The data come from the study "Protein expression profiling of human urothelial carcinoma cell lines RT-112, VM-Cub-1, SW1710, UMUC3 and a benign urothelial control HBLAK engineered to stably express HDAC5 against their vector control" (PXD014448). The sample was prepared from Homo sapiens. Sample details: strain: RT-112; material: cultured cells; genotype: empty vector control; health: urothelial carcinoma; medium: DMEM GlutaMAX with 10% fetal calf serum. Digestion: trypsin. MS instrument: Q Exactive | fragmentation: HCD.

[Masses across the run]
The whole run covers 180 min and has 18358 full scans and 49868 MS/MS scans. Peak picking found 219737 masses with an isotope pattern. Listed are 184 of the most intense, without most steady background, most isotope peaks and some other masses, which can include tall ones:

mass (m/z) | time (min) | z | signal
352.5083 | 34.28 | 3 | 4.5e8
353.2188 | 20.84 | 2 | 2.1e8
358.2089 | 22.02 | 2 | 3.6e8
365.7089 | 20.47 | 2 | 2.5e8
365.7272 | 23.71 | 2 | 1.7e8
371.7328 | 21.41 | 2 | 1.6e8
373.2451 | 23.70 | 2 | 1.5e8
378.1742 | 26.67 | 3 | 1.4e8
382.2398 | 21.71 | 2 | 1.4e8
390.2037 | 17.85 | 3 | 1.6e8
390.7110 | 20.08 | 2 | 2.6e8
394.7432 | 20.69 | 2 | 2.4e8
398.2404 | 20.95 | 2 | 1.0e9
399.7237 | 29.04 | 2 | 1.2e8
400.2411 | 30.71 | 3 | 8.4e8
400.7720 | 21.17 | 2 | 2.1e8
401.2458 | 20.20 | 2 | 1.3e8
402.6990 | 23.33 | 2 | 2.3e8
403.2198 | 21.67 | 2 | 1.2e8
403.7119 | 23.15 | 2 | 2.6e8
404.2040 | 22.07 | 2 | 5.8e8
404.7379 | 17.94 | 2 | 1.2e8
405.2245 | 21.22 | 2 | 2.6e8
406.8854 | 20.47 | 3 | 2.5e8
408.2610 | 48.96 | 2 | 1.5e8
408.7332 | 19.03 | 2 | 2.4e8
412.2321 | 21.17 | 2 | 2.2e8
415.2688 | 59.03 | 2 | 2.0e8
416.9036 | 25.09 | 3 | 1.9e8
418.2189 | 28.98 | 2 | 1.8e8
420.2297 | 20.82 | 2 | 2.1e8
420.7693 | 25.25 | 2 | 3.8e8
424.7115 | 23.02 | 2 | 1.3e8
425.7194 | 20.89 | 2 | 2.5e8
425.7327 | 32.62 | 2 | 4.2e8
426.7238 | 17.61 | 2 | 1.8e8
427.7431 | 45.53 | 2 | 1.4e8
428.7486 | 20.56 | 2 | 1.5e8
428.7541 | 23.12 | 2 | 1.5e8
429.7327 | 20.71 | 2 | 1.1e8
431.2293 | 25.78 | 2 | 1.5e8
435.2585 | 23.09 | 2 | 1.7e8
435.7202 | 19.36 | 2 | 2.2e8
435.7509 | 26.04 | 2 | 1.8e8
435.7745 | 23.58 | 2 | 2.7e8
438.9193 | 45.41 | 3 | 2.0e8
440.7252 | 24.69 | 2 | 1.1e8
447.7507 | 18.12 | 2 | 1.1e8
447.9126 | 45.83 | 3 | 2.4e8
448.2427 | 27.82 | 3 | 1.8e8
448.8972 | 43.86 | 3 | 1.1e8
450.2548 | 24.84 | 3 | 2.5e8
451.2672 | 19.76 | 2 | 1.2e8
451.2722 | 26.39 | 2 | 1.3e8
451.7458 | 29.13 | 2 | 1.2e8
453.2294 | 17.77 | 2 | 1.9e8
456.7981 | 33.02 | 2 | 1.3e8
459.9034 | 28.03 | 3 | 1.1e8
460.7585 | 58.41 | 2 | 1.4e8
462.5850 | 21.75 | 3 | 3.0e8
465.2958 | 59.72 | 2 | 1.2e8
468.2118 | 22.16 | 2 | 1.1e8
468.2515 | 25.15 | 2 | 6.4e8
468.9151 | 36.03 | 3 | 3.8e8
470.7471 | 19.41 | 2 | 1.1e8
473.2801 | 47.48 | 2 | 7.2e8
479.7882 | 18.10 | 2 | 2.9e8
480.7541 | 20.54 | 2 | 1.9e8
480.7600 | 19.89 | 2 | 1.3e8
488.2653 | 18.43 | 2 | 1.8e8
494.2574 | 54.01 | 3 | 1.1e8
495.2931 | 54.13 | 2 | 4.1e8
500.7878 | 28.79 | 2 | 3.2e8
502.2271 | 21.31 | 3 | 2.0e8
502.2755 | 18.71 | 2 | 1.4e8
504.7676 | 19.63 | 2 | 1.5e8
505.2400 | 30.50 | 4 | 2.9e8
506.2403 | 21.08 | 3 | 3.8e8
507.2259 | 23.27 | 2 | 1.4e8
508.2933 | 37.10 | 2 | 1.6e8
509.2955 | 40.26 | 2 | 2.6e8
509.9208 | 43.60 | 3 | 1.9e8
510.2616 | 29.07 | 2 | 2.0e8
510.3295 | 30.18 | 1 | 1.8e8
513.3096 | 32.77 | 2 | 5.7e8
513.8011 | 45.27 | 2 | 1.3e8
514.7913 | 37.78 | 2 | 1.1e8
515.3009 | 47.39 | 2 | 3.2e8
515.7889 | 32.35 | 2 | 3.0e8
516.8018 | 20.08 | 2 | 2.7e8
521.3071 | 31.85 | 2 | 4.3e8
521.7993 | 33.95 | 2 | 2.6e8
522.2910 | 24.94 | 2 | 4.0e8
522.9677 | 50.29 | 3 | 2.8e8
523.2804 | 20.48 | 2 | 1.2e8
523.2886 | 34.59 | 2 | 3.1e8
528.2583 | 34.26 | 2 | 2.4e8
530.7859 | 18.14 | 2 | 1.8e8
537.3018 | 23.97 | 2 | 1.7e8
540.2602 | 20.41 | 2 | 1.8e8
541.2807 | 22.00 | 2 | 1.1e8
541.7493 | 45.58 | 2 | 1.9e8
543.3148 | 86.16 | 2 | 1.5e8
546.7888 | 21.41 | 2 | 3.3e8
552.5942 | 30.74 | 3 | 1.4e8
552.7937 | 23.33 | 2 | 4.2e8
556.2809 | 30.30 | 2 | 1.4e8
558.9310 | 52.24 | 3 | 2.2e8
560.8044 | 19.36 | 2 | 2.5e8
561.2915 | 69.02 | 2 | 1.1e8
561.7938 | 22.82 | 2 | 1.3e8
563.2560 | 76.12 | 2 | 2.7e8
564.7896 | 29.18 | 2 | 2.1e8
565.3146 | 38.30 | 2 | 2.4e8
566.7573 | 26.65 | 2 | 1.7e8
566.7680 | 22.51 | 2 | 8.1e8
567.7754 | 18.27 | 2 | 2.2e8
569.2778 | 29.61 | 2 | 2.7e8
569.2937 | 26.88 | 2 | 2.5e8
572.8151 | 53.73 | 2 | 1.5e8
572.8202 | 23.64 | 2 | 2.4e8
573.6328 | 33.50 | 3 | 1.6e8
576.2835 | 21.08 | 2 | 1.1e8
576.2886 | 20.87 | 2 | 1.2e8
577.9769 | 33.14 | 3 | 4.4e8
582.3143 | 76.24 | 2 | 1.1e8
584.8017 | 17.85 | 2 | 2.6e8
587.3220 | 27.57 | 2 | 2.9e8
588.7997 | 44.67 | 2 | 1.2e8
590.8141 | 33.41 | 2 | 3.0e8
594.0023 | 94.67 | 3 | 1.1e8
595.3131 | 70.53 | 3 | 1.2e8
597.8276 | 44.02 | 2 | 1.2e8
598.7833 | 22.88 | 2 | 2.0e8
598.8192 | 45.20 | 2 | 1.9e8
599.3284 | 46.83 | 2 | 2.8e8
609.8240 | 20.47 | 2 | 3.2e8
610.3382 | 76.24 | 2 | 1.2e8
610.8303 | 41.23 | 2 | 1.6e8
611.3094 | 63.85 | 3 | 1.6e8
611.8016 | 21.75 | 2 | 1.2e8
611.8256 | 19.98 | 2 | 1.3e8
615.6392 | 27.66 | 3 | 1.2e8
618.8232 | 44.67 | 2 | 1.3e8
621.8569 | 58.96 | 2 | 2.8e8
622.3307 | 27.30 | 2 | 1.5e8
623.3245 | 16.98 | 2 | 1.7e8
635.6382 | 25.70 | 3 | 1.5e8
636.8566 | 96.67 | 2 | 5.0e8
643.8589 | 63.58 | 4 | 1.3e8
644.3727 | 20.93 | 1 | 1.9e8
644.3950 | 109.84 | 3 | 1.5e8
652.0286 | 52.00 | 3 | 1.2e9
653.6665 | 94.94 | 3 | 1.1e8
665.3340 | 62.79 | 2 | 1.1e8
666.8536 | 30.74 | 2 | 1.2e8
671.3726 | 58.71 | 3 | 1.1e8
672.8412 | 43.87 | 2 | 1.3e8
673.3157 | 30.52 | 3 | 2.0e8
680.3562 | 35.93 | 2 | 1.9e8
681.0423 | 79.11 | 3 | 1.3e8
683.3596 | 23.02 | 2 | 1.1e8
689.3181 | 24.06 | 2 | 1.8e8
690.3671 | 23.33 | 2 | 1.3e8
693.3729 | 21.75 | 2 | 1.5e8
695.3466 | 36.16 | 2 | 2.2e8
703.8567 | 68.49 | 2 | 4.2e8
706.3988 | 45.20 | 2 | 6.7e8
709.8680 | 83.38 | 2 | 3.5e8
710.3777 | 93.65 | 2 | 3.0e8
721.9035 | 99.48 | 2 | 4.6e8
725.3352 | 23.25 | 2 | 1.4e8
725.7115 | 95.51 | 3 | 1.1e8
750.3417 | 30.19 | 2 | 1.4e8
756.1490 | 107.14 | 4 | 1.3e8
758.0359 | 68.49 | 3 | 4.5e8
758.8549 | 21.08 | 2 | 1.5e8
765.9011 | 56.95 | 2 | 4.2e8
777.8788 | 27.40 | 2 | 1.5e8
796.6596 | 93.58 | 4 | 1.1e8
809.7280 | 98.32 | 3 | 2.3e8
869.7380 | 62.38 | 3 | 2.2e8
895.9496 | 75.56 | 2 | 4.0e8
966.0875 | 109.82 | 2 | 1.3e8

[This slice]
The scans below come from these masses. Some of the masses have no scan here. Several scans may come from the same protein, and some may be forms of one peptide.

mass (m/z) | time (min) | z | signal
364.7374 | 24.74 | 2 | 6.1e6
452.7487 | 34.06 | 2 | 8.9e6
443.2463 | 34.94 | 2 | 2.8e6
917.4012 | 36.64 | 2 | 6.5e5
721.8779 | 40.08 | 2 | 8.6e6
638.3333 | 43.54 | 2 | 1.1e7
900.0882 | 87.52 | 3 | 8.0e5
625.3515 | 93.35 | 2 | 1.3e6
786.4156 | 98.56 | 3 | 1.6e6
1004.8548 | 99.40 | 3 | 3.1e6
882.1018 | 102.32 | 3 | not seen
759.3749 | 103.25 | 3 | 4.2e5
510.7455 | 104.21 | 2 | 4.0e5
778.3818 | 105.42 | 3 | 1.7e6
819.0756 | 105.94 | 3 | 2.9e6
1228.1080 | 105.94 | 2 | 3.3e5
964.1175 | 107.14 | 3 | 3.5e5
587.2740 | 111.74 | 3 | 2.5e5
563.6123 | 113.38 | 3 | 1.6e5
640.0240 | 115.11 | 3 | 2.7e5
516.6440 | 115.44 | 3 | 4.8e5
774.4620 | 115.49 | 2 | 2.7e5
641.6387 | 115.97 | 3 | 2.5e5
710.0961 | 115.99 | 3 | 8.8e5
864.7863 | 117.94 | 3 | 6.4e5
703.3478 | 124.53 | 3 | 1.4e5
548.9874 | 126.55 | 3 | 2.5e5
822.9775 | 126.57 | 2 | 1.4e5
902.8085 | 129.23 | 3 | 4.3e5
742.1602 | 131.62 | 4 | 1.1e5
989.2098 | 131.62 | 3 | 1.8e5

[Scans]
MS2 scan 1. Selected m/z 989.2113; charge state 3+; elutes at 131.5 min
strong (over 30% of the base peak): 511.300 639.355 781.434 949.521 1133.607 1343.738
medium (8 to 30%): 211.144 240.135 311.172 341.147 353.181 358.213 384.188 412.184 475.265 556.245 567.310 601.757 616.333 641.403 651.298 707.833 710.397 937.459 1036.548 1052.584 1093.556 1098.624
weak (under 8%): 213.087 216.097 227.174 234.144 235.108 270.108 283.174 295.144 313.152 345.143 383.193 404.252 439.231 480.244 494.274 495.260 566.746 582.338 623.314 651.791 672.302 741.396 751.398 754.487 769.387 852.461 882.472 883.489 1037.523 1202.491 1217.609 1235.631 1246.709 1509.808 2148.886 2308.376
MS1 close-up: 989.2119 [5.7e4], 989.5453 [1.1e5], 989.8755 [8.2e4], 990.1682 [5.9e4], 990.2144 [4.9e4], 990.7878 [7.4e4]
Assignment: GPDAAPFLLGLLTNELPLPSPAAAGAPPAAR, secure
Peak assignments: 511.300 = y5; 582.338 = y6; 639.355 = y7; 710.397 = y8; 781.434 = y9; 852.461 = y10; 949.521 = y11; 475.265 = y11 2+; 1036.548 = y12; 1133.607 = y13; 567.310 = y13 2+; 1246.709 = y14; 1343.738 = y15; 270.108 = b3; 341.147 = b4; 412.184 = b5; 769.387 = b8; 882.472 = b9; 1052.584 = b11; 1509.808 = b15; 494.274 = y5-NH3; 313.152 = a4; 384.188 = a5; 741.396 = a8; 211.144 = int LP; 213.087 = int PD; 216.097 = int TN; 227.174 = int LL; 240.135 = int AAP; 311.172 = int PAAA; 345.143 = int TNE; 353.181 = int PSPA; 358.213 = int PFL; 439.231 = int PAAAGA; 495.260 = int PSPAAA; 641.403 = int PFLLGL

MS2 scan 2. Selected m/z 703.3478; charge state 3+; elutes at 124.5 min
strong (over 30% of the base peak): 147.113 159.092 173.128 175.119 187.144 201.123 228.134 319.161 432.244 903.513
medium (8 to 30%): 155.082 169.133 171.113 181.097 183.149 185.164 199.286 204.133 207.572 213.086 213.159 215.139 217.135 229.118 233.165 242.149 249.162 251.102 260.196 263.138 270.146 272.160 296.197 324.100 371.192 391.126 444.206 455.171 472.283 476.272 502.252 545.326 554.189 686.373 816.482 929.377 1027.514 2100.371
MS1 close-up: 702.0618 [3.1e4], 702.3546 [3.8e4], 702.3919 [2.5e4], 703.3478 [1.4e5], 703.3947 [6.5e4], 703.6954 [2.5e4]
Assignment: YC(cam)TEIFDYLSLSAIIDGK, secure
Peak assignments: 147.113 = y1; 204.133 = y2; 319.161 = y3; 432.244 = y4; 545.326 = y5; 816.482 = y8; 903.513 = y9; 324.100 = b2; 554.189 = b4; 929.377 = b7; 686.373 = y7-NH3; 272.160 = int LSA; 391.126 = int C(cam)TE

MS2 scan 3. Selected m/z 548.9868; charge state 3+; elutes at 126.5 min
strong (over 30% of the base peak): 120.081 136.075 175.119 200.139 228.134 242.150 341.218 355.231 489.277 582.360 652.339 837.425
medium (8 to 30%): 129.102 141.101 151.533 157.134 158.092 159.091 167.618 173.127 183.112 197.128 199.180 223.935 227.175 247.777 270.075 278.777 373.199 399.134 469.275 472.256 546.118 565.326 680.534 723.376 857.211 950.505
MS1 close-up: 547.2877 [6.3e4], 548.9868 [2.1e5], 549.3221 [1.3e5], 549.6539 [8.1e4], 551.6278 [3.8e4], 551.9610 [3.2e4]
Assignment: NIIQLIINAYNSIR, secure
Peak assignments: 175.119 = y1; 489.277 = y4; 652.339 = y5; 723.376 = y6; 837.425 = y7; 950.505 = y8; 228.134 = b2; 341.218 = b3; 469.275 = b4; 582.360 = b5; 158.092 = y1-NH3; 472.256 = y4-NH3; 200.139 = a2; 199.180 = int II-CO; 227.175 = int II; 242.150 = int IQ; 355.231 = int IIQ; 136.075 = imm Y

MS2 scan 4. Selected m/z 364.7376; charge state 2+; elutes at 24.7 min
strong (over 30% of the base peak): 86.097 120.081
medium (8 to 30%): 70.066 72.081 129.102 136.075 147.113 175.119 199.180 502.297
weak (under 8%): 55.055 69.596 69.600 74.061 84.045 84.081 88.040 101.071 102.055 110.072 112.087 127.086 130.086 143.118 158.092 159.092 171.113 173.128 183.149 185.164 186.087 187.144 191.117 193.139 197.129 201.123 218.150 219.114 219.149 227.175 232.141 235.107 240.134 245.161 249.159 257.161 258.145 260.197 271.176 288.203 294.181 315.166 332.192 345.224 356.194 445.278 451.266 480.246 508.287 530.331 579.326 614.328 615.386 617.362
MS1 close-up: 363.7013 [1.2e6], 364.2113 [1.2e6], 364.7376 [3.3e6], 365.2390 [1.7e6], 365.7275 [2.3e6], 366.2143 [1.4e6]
Assignment: LLGLGQK, secure
Peak assignments: 147.113 = y1; 332.192 = y3; 445.278 = y4; 502.297 = y5; 615.386 = y6; 227.175 = b2; 129.102 = y1-H2O; 130.086 = y1-NH3; 257.161 = y2-H2O; 258.145 = y2-NH3; 315.166 = y3-NH3; 199.180 = a2; 143.118 = int LG-CO; 158.092 = int GQ-CO; 171.113 = int LG; 186.087 = int GQ; 356.194 = int GLGQ; 84.045 = imm Q-NH3; 84.081 = imm K-NH3; 86.097 = imm L/I; 101.071 = imm Q

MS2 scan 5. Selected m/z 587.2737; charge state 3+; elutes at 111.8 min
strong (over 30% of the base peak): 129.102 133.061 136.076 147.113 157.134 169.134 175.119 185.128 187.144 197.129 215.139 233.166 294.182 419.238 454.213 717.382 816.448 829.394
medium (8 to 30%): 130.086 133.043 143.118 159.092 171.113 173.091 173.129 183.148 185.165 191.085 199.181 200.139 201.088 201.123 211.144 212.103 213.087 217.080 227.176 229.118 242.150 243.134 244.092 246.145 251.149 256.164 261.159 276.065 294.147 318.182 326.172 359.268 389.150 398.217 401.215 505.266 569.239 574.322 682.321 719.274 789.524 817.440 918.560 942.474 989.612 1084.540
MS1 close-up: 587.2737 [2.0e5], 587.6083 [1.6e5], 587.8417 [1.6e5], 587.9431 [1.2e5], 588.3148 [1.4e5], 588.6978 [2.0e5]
Assignment: GGC(cam)DSELVIFLDC(cam)FK, secure
Peak assignments: 147.113 = y1; 294.182 = y2; 454.213 = y3; 569.239 = y4; 682.321 = y5; 829.394 = y6; 942.474 = y7; 719.274 = b7; 129.102 = y1-H2O; 130.086 = y1-NH3; 133.043 = imm C(cam)

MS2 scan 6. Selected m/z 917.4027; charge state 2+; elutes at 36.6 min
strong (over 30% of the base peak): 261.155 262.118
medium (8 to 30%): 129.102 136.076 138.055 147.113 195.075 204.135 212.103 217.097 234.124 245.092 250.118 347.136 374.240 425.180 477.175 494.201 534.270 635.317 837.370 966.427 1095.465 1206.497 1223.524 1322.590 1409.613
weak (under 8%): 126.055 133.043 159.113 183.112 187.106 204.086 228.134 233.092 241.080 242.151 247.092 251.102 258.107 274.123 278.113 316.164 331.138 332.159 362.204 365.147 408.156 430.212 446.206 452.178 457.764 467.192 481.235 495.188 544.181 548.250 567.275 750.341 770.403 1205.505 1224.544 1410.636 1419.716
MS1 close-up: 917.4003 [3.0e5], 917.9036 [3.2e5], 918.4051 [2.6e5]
Assignment: FNYSVQEESDTC(cam)LGGK, secure
Peak assignments: 147.113 = y1; 204.135 = y2; 261.155 = y3; 374.240 = y4; 534.270 = y5; 635.317 = y6; 750.341 = y7; 837.370 = y8; 966.427 = y9; 1095.465 = y10; 1223.524 = y11; 1322.590 = y12; 1409.613 = y13; 262.118 = b2; 425.180 = b3; 129.102 = y1-H2O; 187.106 = y2-NH3; 1205.505 = y11-H2O; 1206.497 = y11-NH3; 245.092 = b2-NH3; 408.156 = b3-NH3; 494.201 = b4-H2O; 495.188 = b4-NH3; 234.124 = a2; 228.134 = int VQ; 233.092 = int YS-H2O; 250.118 = int NY-CO; 251.102 = int YS; 258.107 = int QE; 274.123 = int C(cam)L; 278.113 = int NY; 347.136 = int NYS-H2O; 365.147 = int NYS; 133.043 = imm C(cam); 136.076 = imm Y

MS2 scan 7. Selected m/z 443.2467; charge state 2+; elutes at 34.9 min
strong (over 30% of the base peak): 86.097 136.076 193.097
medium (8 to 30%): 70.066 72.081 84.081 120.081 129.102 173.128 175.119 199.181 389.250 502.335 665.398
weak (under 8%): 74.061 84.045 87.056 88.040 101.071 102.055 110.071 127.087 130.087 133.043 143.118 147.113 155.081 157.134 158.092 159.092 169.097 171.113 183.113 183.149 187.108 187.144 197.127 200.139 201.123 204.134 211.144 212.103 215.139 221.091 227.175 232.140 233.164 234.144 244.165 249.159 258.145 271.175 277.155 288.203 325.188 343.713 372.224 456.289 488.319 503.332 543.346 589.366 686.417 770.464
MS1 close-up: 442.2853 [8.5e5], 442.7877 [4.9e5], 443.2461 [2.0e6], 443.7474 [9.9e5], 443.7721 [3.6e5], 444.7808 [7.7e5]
Assignment: GYYLTLR, secure
Peak assignments: 175.119 = y1; 288.203 = y2; 389.250 = y3; 502.335 = y4; 665.398 = y5; 221.091 = b2; 158.092 = y1-NH3; 271.175 = y2-NH3; 372.224 = y3-NH3; 193.097 = a2; 187.144 = int LT-CO; 197.127 = int LT-H2O; 215.139 = int LT; 249.159 = int YL-CO; 277.155 = int YL; 74.061 = imm T; 86.097 = imm L/I; 136.076 = imm Y

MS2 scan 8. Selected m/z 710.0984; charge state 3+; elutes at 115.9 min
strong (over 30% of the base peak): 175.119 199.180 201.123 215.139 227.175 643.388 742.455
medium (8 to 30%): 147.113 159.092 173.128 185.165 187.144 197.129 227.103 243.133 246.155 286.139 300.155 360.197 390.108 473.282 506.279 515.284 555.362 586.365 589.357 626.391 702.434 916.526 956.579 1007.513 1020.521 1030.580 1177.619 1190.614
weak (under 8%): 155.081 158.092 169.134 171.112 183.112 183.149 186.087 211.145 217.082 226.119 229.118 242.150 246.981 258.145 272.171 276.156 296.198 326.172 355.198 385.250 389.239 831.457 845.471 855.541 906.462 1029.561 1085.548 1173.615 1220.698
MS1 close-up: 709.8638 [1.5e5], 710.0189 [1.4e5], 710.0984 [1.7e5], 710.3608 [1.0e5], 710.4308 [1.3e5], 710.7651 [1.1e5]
Assignment: LLPEKLTIYTTLVGLLNAR, secure
Peak assignments: 175.119 = y1; 246.155 = y2; 360.197 = y3; 473.282 = y4; 586.365 = y5; 643.388 = y6; 742.455 = y7; 855.541 = y8; 956.579 = y9; 1220.698 = y11; 227.175 = b2; 158.092 = y1-NH3; 199.180 = a2; 171.112 = int GL; 183.149 = int LP-CO; 186.087 = int NA; 187.144 = int LT-CO; 197.129 = int LT-H2O; 211.145 = int LP; 215.139 = int LT; 227.103 = int PE; 258.145 = int EK; 355.198 = int PEK

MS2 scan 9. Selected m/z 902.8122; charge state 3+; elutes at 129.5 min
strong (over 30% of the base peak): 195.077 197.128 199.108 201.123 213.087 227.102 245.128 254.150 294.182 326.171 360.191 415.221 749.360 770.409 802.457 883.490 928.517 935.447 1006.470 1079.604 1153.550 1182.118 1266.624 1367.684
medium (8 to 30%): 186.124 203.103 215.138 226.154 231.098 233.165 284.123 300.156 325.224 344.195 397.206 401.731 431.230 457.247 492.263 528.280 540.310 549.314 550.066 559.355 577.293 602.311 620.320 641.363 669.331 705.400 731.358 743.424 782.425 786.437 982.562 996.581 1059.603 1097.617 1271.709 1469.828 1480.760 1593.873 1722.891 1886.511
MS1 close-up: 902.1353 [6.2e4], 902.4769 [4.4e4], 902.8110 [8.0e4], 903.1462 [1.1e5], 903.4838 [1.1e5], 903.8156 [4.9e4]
Assignment: ETLPPVYALELLTIFAWEQGC(cam)KK, secure
Peak assignments: 492.263 = y4; 620.320 = y5; 749.360 = y6; 935.447 = y7; 1006.470 = y8; 1153.550 = y9; 1266.624 = y10; 1367.684 = y11; 1480.760 = y12; 1593.873 = y13; 1722.891 = y14; 1182.118 = y20 2+; 231.098 = b2; 731.358 = y6-H2O; 213.087 = b2-H2O; 326.171 = b3-H2O; 203.103 = a2; 294.182 = int PPV; 360.191 = int PVY; 431.230 = int PVYA; 457.247 = int PPVY; 528.280 = int PPVYA; 641.363 = int PPVYAL

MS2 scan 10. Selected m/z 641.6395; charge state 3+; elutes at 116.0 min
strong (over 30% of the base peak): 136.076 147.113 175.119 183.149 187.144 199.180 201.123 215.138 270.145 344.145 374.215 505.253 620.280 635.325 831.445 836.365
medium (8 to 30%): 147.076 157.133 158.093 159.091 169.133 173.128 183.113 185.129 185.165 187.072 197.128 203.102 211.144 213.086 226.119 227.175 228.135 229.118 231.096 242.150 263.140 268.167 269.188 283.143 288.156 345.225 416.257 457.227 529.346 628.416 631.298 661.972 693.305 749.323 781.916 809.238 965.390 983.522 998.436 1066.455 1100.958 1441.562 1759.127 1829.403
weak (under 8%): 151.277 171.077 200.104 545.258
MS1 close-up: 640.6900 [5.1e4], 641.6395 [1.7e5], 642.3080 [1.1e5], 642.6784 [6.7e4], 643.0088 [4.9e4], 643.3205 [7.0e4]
Assignment: SSLLDDLLTESEDMAQR, secure
Peak assignments: 175.119 = y1; 374.215 = y3; 505.253 = y4; 620.280 = y5; 749.323 = y6; 836.365 = y7; 965.390 = y8; 1066.455 = y9; 288.156 = b3; 631.298 = b6; 158.093 = y1-NH3; 270.145 = b3-H2O; 147.076 = a2; 344.145 = int LDD; 457.227 = int LLDD

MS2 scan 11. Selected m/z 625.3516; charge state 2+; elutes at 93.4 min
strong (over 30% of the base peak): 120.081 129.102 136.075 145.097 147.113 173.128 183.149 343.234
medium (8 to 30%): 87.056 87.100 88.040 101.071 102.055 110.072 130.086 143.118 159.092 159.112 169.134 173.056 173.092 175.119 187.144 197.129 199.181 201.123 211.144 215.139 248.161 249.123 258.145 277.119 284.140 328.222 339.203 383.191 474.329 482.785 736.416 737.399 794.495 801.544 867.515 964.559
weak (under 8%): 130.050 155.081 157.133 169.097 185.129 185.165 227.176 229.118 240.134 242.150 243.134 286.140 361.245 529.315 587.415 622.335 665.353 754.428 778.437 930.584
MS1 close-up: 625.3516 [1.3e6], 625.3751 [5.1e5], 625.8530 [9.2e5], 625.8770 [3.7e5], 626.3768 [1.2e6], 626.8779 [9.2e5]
Assignment: N(deam)GIPIQPWPVK, secure
Peak assignments: 147.113 = y1; 343.234 = y3; 529.315 = y4; 754.428 = y6; 867.515 = y7; 964.559 = y8; 482.785 = y8 2+; 173.056 = b2; 286.140 = b3; 383.191 = b4; 129.102 = y1-H2O; 130.086 = y1-NH3; 737.399 = y6-NH3; 88.040 = a1; 258.145 = a3; 339.203 = int PIQ; 622.335 = int PIQPW; 101.071 = imm Q; 159.092 = imm W

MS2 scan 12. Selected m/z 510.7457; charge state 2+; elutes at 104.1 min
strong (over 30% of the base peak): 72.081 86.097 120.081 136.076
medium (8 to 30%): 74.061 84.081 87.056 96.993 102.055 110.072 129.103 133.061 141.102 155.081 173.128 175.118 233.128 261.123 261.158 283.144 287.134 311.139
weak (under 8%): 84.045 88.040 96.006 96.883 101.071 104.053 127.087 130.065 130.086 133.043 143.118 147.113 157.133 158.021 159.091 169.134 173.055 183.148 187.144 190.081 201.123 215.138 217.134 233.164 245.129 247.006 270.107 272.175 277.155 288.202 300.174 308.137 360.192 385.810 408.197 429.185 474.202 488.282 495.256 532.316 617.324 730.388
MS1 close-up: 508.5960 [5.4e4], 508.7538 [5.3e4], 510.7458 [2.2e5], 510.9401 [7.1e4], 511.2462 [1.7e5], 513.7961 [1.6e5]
Assignment: YFYLFPGN, probable
Peak assignments: 133.061 = y1; 190.081 = y2; 287.134 = y3; 311.139 = b2; 474.202 = b3; 173.055 = y2-NH3; 270.107 = y3-NH3; 283.144 = a2; 127.087 = int PG-CO; 155.081 = int PG; 217.134 = int FP-CO; 233.164 = int LF-CO; 245.129 = int FP; 261.158 = int LF; 277.155 = int YL; 86.097 = imm L/I; 87.056 = imm N; 120.081 = imm F; 136.076 = imm Y

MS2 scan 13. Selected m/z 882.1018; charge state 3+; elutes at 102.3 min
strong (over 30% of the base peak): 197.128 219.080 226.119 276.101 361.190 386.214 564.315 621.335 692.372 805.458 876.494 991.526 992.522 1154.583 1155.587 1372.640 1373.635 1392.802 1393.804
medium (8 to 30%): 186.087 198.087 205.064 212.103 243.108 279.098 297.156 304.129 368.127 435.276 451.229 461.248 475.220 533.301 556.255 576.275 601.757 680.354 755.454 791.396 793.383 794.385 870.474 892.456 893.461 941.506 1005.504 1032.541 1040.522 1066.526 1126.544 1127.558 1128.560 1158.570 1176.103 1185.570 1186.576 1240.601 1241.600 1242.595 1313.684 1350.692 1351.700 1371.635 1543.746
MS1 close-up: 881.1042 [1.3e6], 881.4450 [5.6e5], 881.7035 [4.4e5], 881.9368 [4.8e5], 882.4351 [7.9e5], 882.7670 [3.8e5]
Assignment: GHN(deam)GWVTQIATTPQFPDM(ox)ILSASR, outside chance
Peak assignments: 533.301 = y5; 1005.504 = y9; 941.506 = y9-CH4SO; 1313.684 = y12-CH4SO; 680.354 = y12-H2O 2+

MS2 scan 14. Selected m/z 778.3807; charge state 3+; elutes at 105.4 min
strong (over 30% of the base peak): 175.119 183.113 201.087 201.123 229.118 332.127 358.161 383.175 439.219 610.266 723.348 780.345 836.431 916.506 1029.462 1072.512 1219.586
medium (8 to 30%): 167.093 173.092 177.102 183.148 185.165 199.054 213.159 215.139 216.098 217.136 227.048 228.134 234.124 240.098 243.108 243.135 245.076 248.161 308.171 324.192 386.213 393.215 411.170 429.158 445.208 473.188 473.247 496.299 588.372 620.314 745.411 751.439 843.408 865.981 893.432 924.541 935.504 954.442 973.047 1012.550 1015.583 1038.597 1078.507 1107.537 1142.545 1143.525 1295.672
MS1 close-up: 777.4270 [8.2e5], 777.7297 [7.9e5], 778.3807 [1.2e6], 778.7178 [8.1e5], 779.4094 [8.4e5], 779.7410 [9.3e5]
Assignment: (cam)-HLYTLDGGDIINALC(cam)FSPNR, uncertain or H(cam)LYTLDGGDIINALC(cam)FSPNR, outside chance
Localization is not certain.
Peak assignments for the leading candidate: 175.119 = y1; 386.213 = y3; 473.247 = y4; 620.314 = y5; 780.345 = y6; 893.432 = y7; 1078.507 = y9; 308.171 = b2; 1029.462 = b9; 1142.545 = b10; 167.093 = a1

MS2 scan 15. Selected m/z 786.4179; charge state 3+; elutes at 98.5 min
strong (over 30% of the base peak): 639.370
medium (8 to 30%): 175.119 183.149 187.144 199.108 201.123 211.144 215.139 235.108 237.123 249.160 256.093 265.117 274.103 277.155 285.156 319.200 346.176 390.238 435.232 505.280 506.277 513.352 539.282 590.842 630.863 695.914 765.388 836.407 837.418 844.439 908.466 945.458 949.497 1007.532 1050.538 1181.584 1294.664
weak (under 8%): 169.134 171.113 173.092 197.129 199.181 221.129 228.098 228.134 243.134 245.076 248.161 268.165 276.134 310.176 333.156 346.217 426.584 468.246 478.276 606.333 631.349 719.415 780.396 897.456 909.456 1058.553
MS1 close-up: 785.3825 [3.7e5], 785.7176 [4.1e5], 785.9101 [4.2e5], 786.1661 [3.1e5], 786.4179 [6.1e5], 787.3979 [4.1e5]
Assignment: no peptide assigned

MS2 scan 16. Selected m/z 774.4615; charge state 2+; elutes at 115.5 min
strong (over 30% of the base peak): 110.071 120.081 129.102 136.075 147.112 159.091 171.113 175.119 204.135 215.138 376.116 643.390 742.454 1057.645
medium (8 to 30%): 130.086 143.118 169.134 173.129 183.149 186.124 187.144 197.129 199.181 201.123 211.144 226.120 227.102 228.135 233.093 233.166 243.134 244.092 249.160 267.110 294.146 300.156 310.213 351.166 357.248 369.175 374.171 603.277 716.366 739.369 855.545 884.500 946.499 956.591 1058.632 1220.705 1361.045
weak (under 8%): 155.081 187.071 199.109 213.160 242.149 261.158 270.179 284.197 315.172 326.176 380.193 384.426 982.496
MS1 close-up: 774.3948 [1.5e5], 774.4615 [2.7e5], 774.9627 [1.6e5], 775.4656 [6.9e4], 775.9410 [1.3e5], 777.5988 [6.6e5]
Against scan 8, the neutral mass is about 580.36 Da lighter. Recurring here: that scan's y1, y6, y7, y8, y9 and y11.
Assignment: LTIYTTLVGLLNAR, secure
Peak assignments: 175.119 = y1; 643.390 = y6; 742.454 = y7; 855.545 = y8; 956.591 = y9; 1057.645 = y10; 1220.705 = y11; 215.138 = b2; 197.129 = b2-H2O; 310.213 = b3-H2O; 187.144 = a2; 284.197 = int GLL; 136.075 = imm Y

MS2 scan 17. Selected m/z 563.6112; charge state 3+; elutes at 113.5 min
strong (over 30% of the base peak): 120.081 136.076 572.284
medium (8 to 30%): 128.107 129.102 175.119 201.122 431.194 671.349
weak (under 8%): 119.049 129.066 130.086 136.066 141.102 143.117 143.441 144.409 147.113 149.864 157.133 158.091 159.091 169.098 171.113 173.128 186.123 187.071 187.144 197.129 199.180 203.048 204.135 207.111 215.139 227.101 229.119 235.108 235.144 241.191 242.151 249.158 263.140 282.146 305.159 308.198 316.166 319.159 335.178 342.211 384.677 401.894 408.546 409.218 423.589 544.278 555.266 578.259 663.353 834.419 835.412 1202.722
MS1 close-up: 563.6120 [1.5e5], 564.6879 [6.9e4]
Assignment: FPAFDIYYVYSFR selected as M+1, secure
Peak assignments: 175.119 = y1; 409.218 = y3; 572.284 = y4; 671.349 = y5; 834.419 = y6; 316.166 = b3; 578.259 = b5; 158.091 = y1-NH3; 305.159 = y2-NH3; 555.266 = y4-NH3; 141.102 = int PA-CO; 169.098 = int PA; 201.122 = int DI-CO; 207.111 = int SF-CO; 229.119 = int DI; 235.108 = int SF; 235.144 = int YV-CO; 263.140 = int YV; 431.194 = int PAFD; 544.278 = int PAFDI; 120.081 = imm F; 136.076 = imm Y

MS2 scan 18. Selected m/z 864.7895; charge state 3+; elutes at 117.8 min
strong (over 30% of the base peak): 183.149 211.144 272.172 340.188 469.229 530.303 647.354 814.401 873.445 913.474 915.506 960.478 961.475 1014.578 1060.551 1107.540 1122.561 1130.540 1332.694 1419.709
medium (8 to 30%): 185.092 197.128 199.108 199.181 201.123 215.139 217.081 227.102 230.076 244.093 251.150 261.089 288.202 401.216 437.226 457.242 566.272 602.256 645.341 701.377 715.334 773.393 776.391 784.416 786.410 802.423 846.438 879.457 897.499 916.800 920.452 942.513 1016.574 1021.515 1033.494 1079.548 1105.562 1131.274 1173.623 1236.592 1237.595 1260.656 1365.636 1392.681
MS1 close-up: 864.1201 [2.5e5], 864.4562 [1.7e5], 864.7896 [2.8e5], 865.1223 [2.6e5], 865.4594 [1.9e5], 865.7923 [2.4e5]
Assignment: GRSDADLVVFLSPLTTFQDQLNR, secure
Peak assignments: 530.303 = y4; 645.341 = y5; 773.393 = y6; 920.452 = y7; 1021.515 = y8; 1122.561 = y9; 1332.694 = y11; 1419.709 = y12; 602.256 = b6; 715.334 = b7; 814.401 = b8; 913.474 = b9; 457.242 = b9 2+; 1060.551 = b10; 1173.623 = b11; 1260.656 = b12; 786.410 = b15 2+

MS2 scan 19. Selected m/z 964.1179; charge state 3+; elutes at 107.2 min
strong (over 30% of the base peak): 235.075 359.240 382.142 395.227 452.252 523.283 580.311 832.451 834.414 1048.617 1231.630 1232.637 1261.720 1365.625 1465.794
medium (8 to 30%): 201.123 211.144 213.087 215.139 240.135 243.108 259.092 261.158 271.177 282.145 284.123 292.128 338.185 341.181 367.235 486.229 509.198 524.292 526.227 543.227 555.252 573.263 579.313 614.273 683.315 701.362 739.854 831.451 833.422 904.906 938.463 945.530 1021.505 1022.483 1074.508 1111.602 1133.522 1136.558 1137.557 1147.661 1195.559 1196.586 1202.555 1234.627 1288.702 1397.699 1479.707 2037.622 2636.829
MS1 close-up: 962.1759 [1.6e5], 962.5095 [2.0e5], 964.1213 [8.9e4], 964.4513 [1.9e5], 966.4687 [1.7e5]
Assignment: DPANQVTGWLDGSAIYGSSHSWSDALR, probable
Peak assignments: 359.240 = y3; 834.414 = y7; 486.229 = y8 2+; 573.263 = y10 2+; 1202.555 = y11; 1365.625 = y12; 683.315 = y12 2+; 739.854 = y13 2+; 904.906 = y17 2+; 1133.522 = y21 2+; 213.087 = b2; 284.123 = b3; 526.227 = b5; 271.177 = y2-NH3; 1074.508 = y20-NH3 2+; 509.198 = b5-NH3

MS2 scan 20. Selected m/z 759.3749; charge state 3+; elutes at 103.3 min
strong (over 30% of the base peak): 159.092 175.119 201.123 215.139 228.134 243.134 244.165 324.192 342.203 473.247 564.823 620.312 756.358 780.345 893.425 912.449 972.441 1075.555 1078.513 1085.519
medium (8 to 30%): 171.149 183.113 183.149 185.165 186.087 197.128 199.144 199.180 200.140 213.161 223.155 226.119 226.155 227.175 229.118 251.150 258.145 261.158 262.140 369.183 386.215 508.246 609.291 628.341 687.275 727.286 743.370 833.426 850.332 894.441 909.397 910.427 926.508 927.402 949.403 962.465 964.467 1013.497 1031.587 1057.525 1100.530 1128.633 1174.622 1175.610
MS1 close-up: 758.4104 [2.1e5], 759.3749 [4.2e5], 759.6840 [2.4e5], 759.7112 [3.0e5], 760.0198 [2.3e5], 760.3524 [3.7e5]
Assignment: HLYTLDGGDIINALC(cam)FSPNR, secure
Peak assignments: 175.119 = y1; 386.215 = y3; 473.247 = y4; 620.312 = y5; 780.345 = y6; 893.425 = y7; 964.467 = y8; 1078.513 = y9; 1013.497 = y18 2+; 251.150 = b2; 628.341 = b5; 743.370 = b6; 972.441 = b9; 1085.519 = b10; 369.183 = y3-NH3; 223.155 = a2; 1057.525 = a10; 342.203 = int DII

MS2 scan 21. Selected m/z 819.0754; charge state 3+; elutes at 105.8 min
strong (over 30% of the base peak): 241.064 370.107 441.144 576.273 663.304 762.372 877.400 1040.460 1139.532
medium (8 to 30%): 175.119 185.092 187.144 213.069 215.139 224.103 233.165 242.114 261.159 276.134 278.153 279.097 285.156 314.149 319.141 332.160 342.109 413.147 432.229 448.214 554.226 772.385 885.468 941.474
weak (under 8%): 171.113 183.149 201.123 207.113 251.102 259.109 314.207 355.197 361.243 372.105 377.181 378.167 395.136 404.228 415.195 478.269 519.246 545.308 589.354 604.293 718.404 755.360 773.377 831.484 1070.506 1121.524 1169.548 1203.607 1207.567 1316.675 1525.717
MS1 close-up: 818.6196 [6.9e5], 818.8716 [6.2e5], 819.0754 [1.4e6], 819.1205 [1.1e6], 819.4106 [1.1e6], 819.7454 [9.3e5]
Assignment: VASTENGIIFGNIVYDVSGAASDR, secure
Peak assignments: 175.119 = y1; 377.181 = y3; 448.214 = y4; 519.246 = y5; 576.273 = y6; 663.304 = y7; 332.160 = y7 2+; 762.372 = y8; 877.400 = y9; 1040.460 = y10; 1139.532 = y11; 171.113 = b2; 772.385 = b8; 885.468 = b9; 1203.607 = b12; 1316.675 = b13; 1121.524 = y11-H2O; 755.360 = b8-NH3; 233.165 = int IF-CO; 251.102 = int YD-CO; 261.159 = int IF; 279.097 = int YD; 285.156 = int NGI; 319.141 = int FGN; 378.167 = int VYD

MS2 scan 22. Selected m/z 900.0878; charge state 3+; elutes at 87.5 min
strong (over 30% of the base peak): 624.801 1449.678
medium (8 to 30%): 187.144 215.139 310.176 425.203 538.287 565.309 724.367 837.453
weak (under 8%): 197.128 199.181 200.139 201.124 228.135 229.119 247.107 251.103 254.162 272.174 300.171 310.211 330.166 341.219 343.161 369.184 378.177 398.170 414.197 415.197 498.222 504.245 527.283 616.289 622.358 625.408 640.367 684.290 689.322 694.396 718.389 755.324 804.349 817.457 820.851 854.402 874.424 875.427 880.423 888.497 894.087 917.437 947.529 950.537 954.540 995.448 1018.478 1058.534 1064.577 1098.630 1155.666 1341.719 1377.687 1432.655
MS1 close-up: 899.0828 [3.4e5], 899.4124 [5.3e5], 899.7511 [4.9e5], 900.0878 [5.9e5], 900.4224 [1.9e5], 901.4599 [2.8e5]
Assignment: RGGPPFAFVEFEDPRDAEDAVYGR selected as M+1, uncertain
Peak assignments: 565.309 = y5; 880.423 = y8; 995.448 = y9; 498.222 = y9 2+; 624.801 = y11 2+; 1058.534 = b10; 1449.678 = b13; 378.177 = y3-NH3; 616.289 = y11-NH3 2+; 1432.655 = b13-NH3; 894.087 = precursor-NH3 3+; 201.124 = int VE-CO; 229.119 = int VE; 254.162 = int PR; 684.290 = int PRDAED

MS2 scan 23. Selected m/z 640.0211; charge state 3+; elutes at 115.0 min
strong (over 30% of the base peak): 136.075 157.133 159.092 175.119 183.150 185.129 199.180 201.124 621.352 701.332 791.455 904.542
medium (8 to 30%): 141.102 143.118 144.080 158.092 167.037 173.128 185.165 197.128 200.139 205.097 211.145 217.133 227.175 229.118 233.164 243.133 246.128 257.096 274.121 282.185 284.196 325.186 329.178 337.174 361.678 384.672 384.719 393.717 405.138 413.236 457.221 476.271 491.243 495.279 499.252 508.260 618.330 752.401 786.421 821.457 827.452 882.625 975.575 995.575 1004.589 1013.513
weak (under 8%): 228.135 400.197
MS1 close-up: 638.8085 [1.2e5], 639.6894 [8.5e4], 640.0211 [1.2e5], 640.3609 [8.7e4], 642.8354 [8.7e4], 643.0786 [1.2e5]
Assignment: GNREPFLQALGLLWFR selected as M+1, secure
Peak assignments: 175.119 = y1; 508.260 = y3; 621.352 = y4; 791.455 = y6; 904.542 = y7; 975.575 = y8; 457.221 = b4; 701.332 = b6; 1013.513 = b9; 158.092 = y1-NH3; 491.243 = y3-NH3; 246.128 = y3-NH3 2+; 284.196 = int LGL; 400.197 = int NRE; 159.092 = imm W

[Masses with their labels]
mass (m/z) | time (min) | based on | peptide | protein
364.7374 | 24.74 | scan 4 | LLGLGQK | NASP
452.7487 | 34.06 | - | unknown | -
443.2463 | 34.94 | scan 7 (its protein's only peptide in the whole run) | GYYLTLR | UPK3BL1 (rests on one peptide)
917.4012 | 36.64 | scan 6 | FNYSVQEESDTC(cam)LGGK | BCCIP
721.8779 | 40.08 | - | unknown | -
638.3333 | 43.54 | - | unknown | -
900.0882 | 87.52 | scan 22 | RGGPPFAFVEFEDPRDAEDAVYGR selected as M+1 (only a guess) | SRSF1, if the peptide is right
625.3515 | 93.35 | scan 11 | N(deam)GIPIQPWPVK | OAS3
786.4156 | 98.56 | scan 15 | unknown | -
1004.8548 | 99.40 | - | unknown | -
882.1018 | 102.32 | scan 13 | GHN(deam)GWVTQIATTPQFPDM(ox)ILSASR (only a guess) | RACK1, if the peptide is right
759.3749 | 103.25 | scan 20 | HLYTLDGGDIINALC(cam)FSPNR | RACK1
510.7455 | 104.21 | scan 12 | YFYLFPGN | CASP4 (or a close relative)
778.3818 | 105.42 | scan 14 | (cam)-HLYTLDGGDIINALC(cam)FSPNR (only a guess) | RACK1, if the peptide is right
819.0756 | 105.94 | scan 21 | VASTENGIIFGNIVYDVSGAASDR | COPB1
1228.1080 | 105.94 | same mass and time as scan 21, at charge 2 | VASTENGIIFGNIVYDVSGAASDR | COPB1
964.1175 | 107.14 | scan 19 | DPANQVTGWLDGSAIYGSSHSWSDALR | DUOX1
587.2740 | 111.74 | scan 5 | GGC(cam)DSELVIFLDC(cam)FK | OAS3
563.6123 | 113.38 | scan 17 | FPAFDIYYVYSFR selected as M+1 | PLXNA1
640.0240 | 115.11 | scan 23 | GNREPFLQALGLLWFR selected as M+1 | DUOX1 (or a close relative)
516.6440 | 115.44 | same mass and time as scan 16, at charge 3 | LTIYTTLVGLLNAR | NCBP1
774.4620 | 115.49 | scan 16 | LTIYTTLVGLLNAR | NCBP1
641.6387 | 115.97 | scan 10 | SSLLDDLLTESEDMAQR | DNM1L
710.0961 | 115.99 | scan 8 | LLPEKLTIYTTLVGLLNAR | NCBP1
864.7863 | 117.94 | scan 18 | GRSDADLVVFLSPLTTFQDQLNR | OAS1
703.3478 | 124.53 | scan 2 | YC(cam)TEIFDYLSLSAIIDGK | PPP4C
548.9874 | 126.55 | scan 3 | NIIQLIINAYNSIR | ITGB5
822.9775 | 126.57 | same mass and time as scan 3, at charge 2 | NIIQLIINAYNSIR | ITGB5
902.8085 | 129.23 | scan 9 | ETLPPVYALELLTIFAWEQGC(cam)KK | OAS3
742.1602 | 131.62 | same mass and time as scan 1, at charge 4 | GPDAAPFLLGLLTNELPLPSPAAAGAPPAAR | IBA57
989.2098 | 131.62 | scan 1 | GPDAAPFLLGLLTNELPLPSPAAAGAPPAAR | IBA57

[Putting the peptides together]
- Scans 5, 9 and 11: 3 peptides of 2'-5'-oligoadenylate synthase 3 (OAS3, Q9Y6K5). These scans cover residues 71-85, 221-243 and 1074-1084 of its 1087 residues.
- Scans 8 and 16: 2 peptides of Nuclear cap-binding protein subunit 1 (NCBP1, Q09161). These scans cover residues 78-96 of its 790 residues.
- Scans 19 and 23: 2 peptides of Dual oxidase 1 (DUOX1, Q9NRD9). These scans cover residues 164-190 and 239-254 of its 1551 residues. 1 of the peptides could also come from a close relative.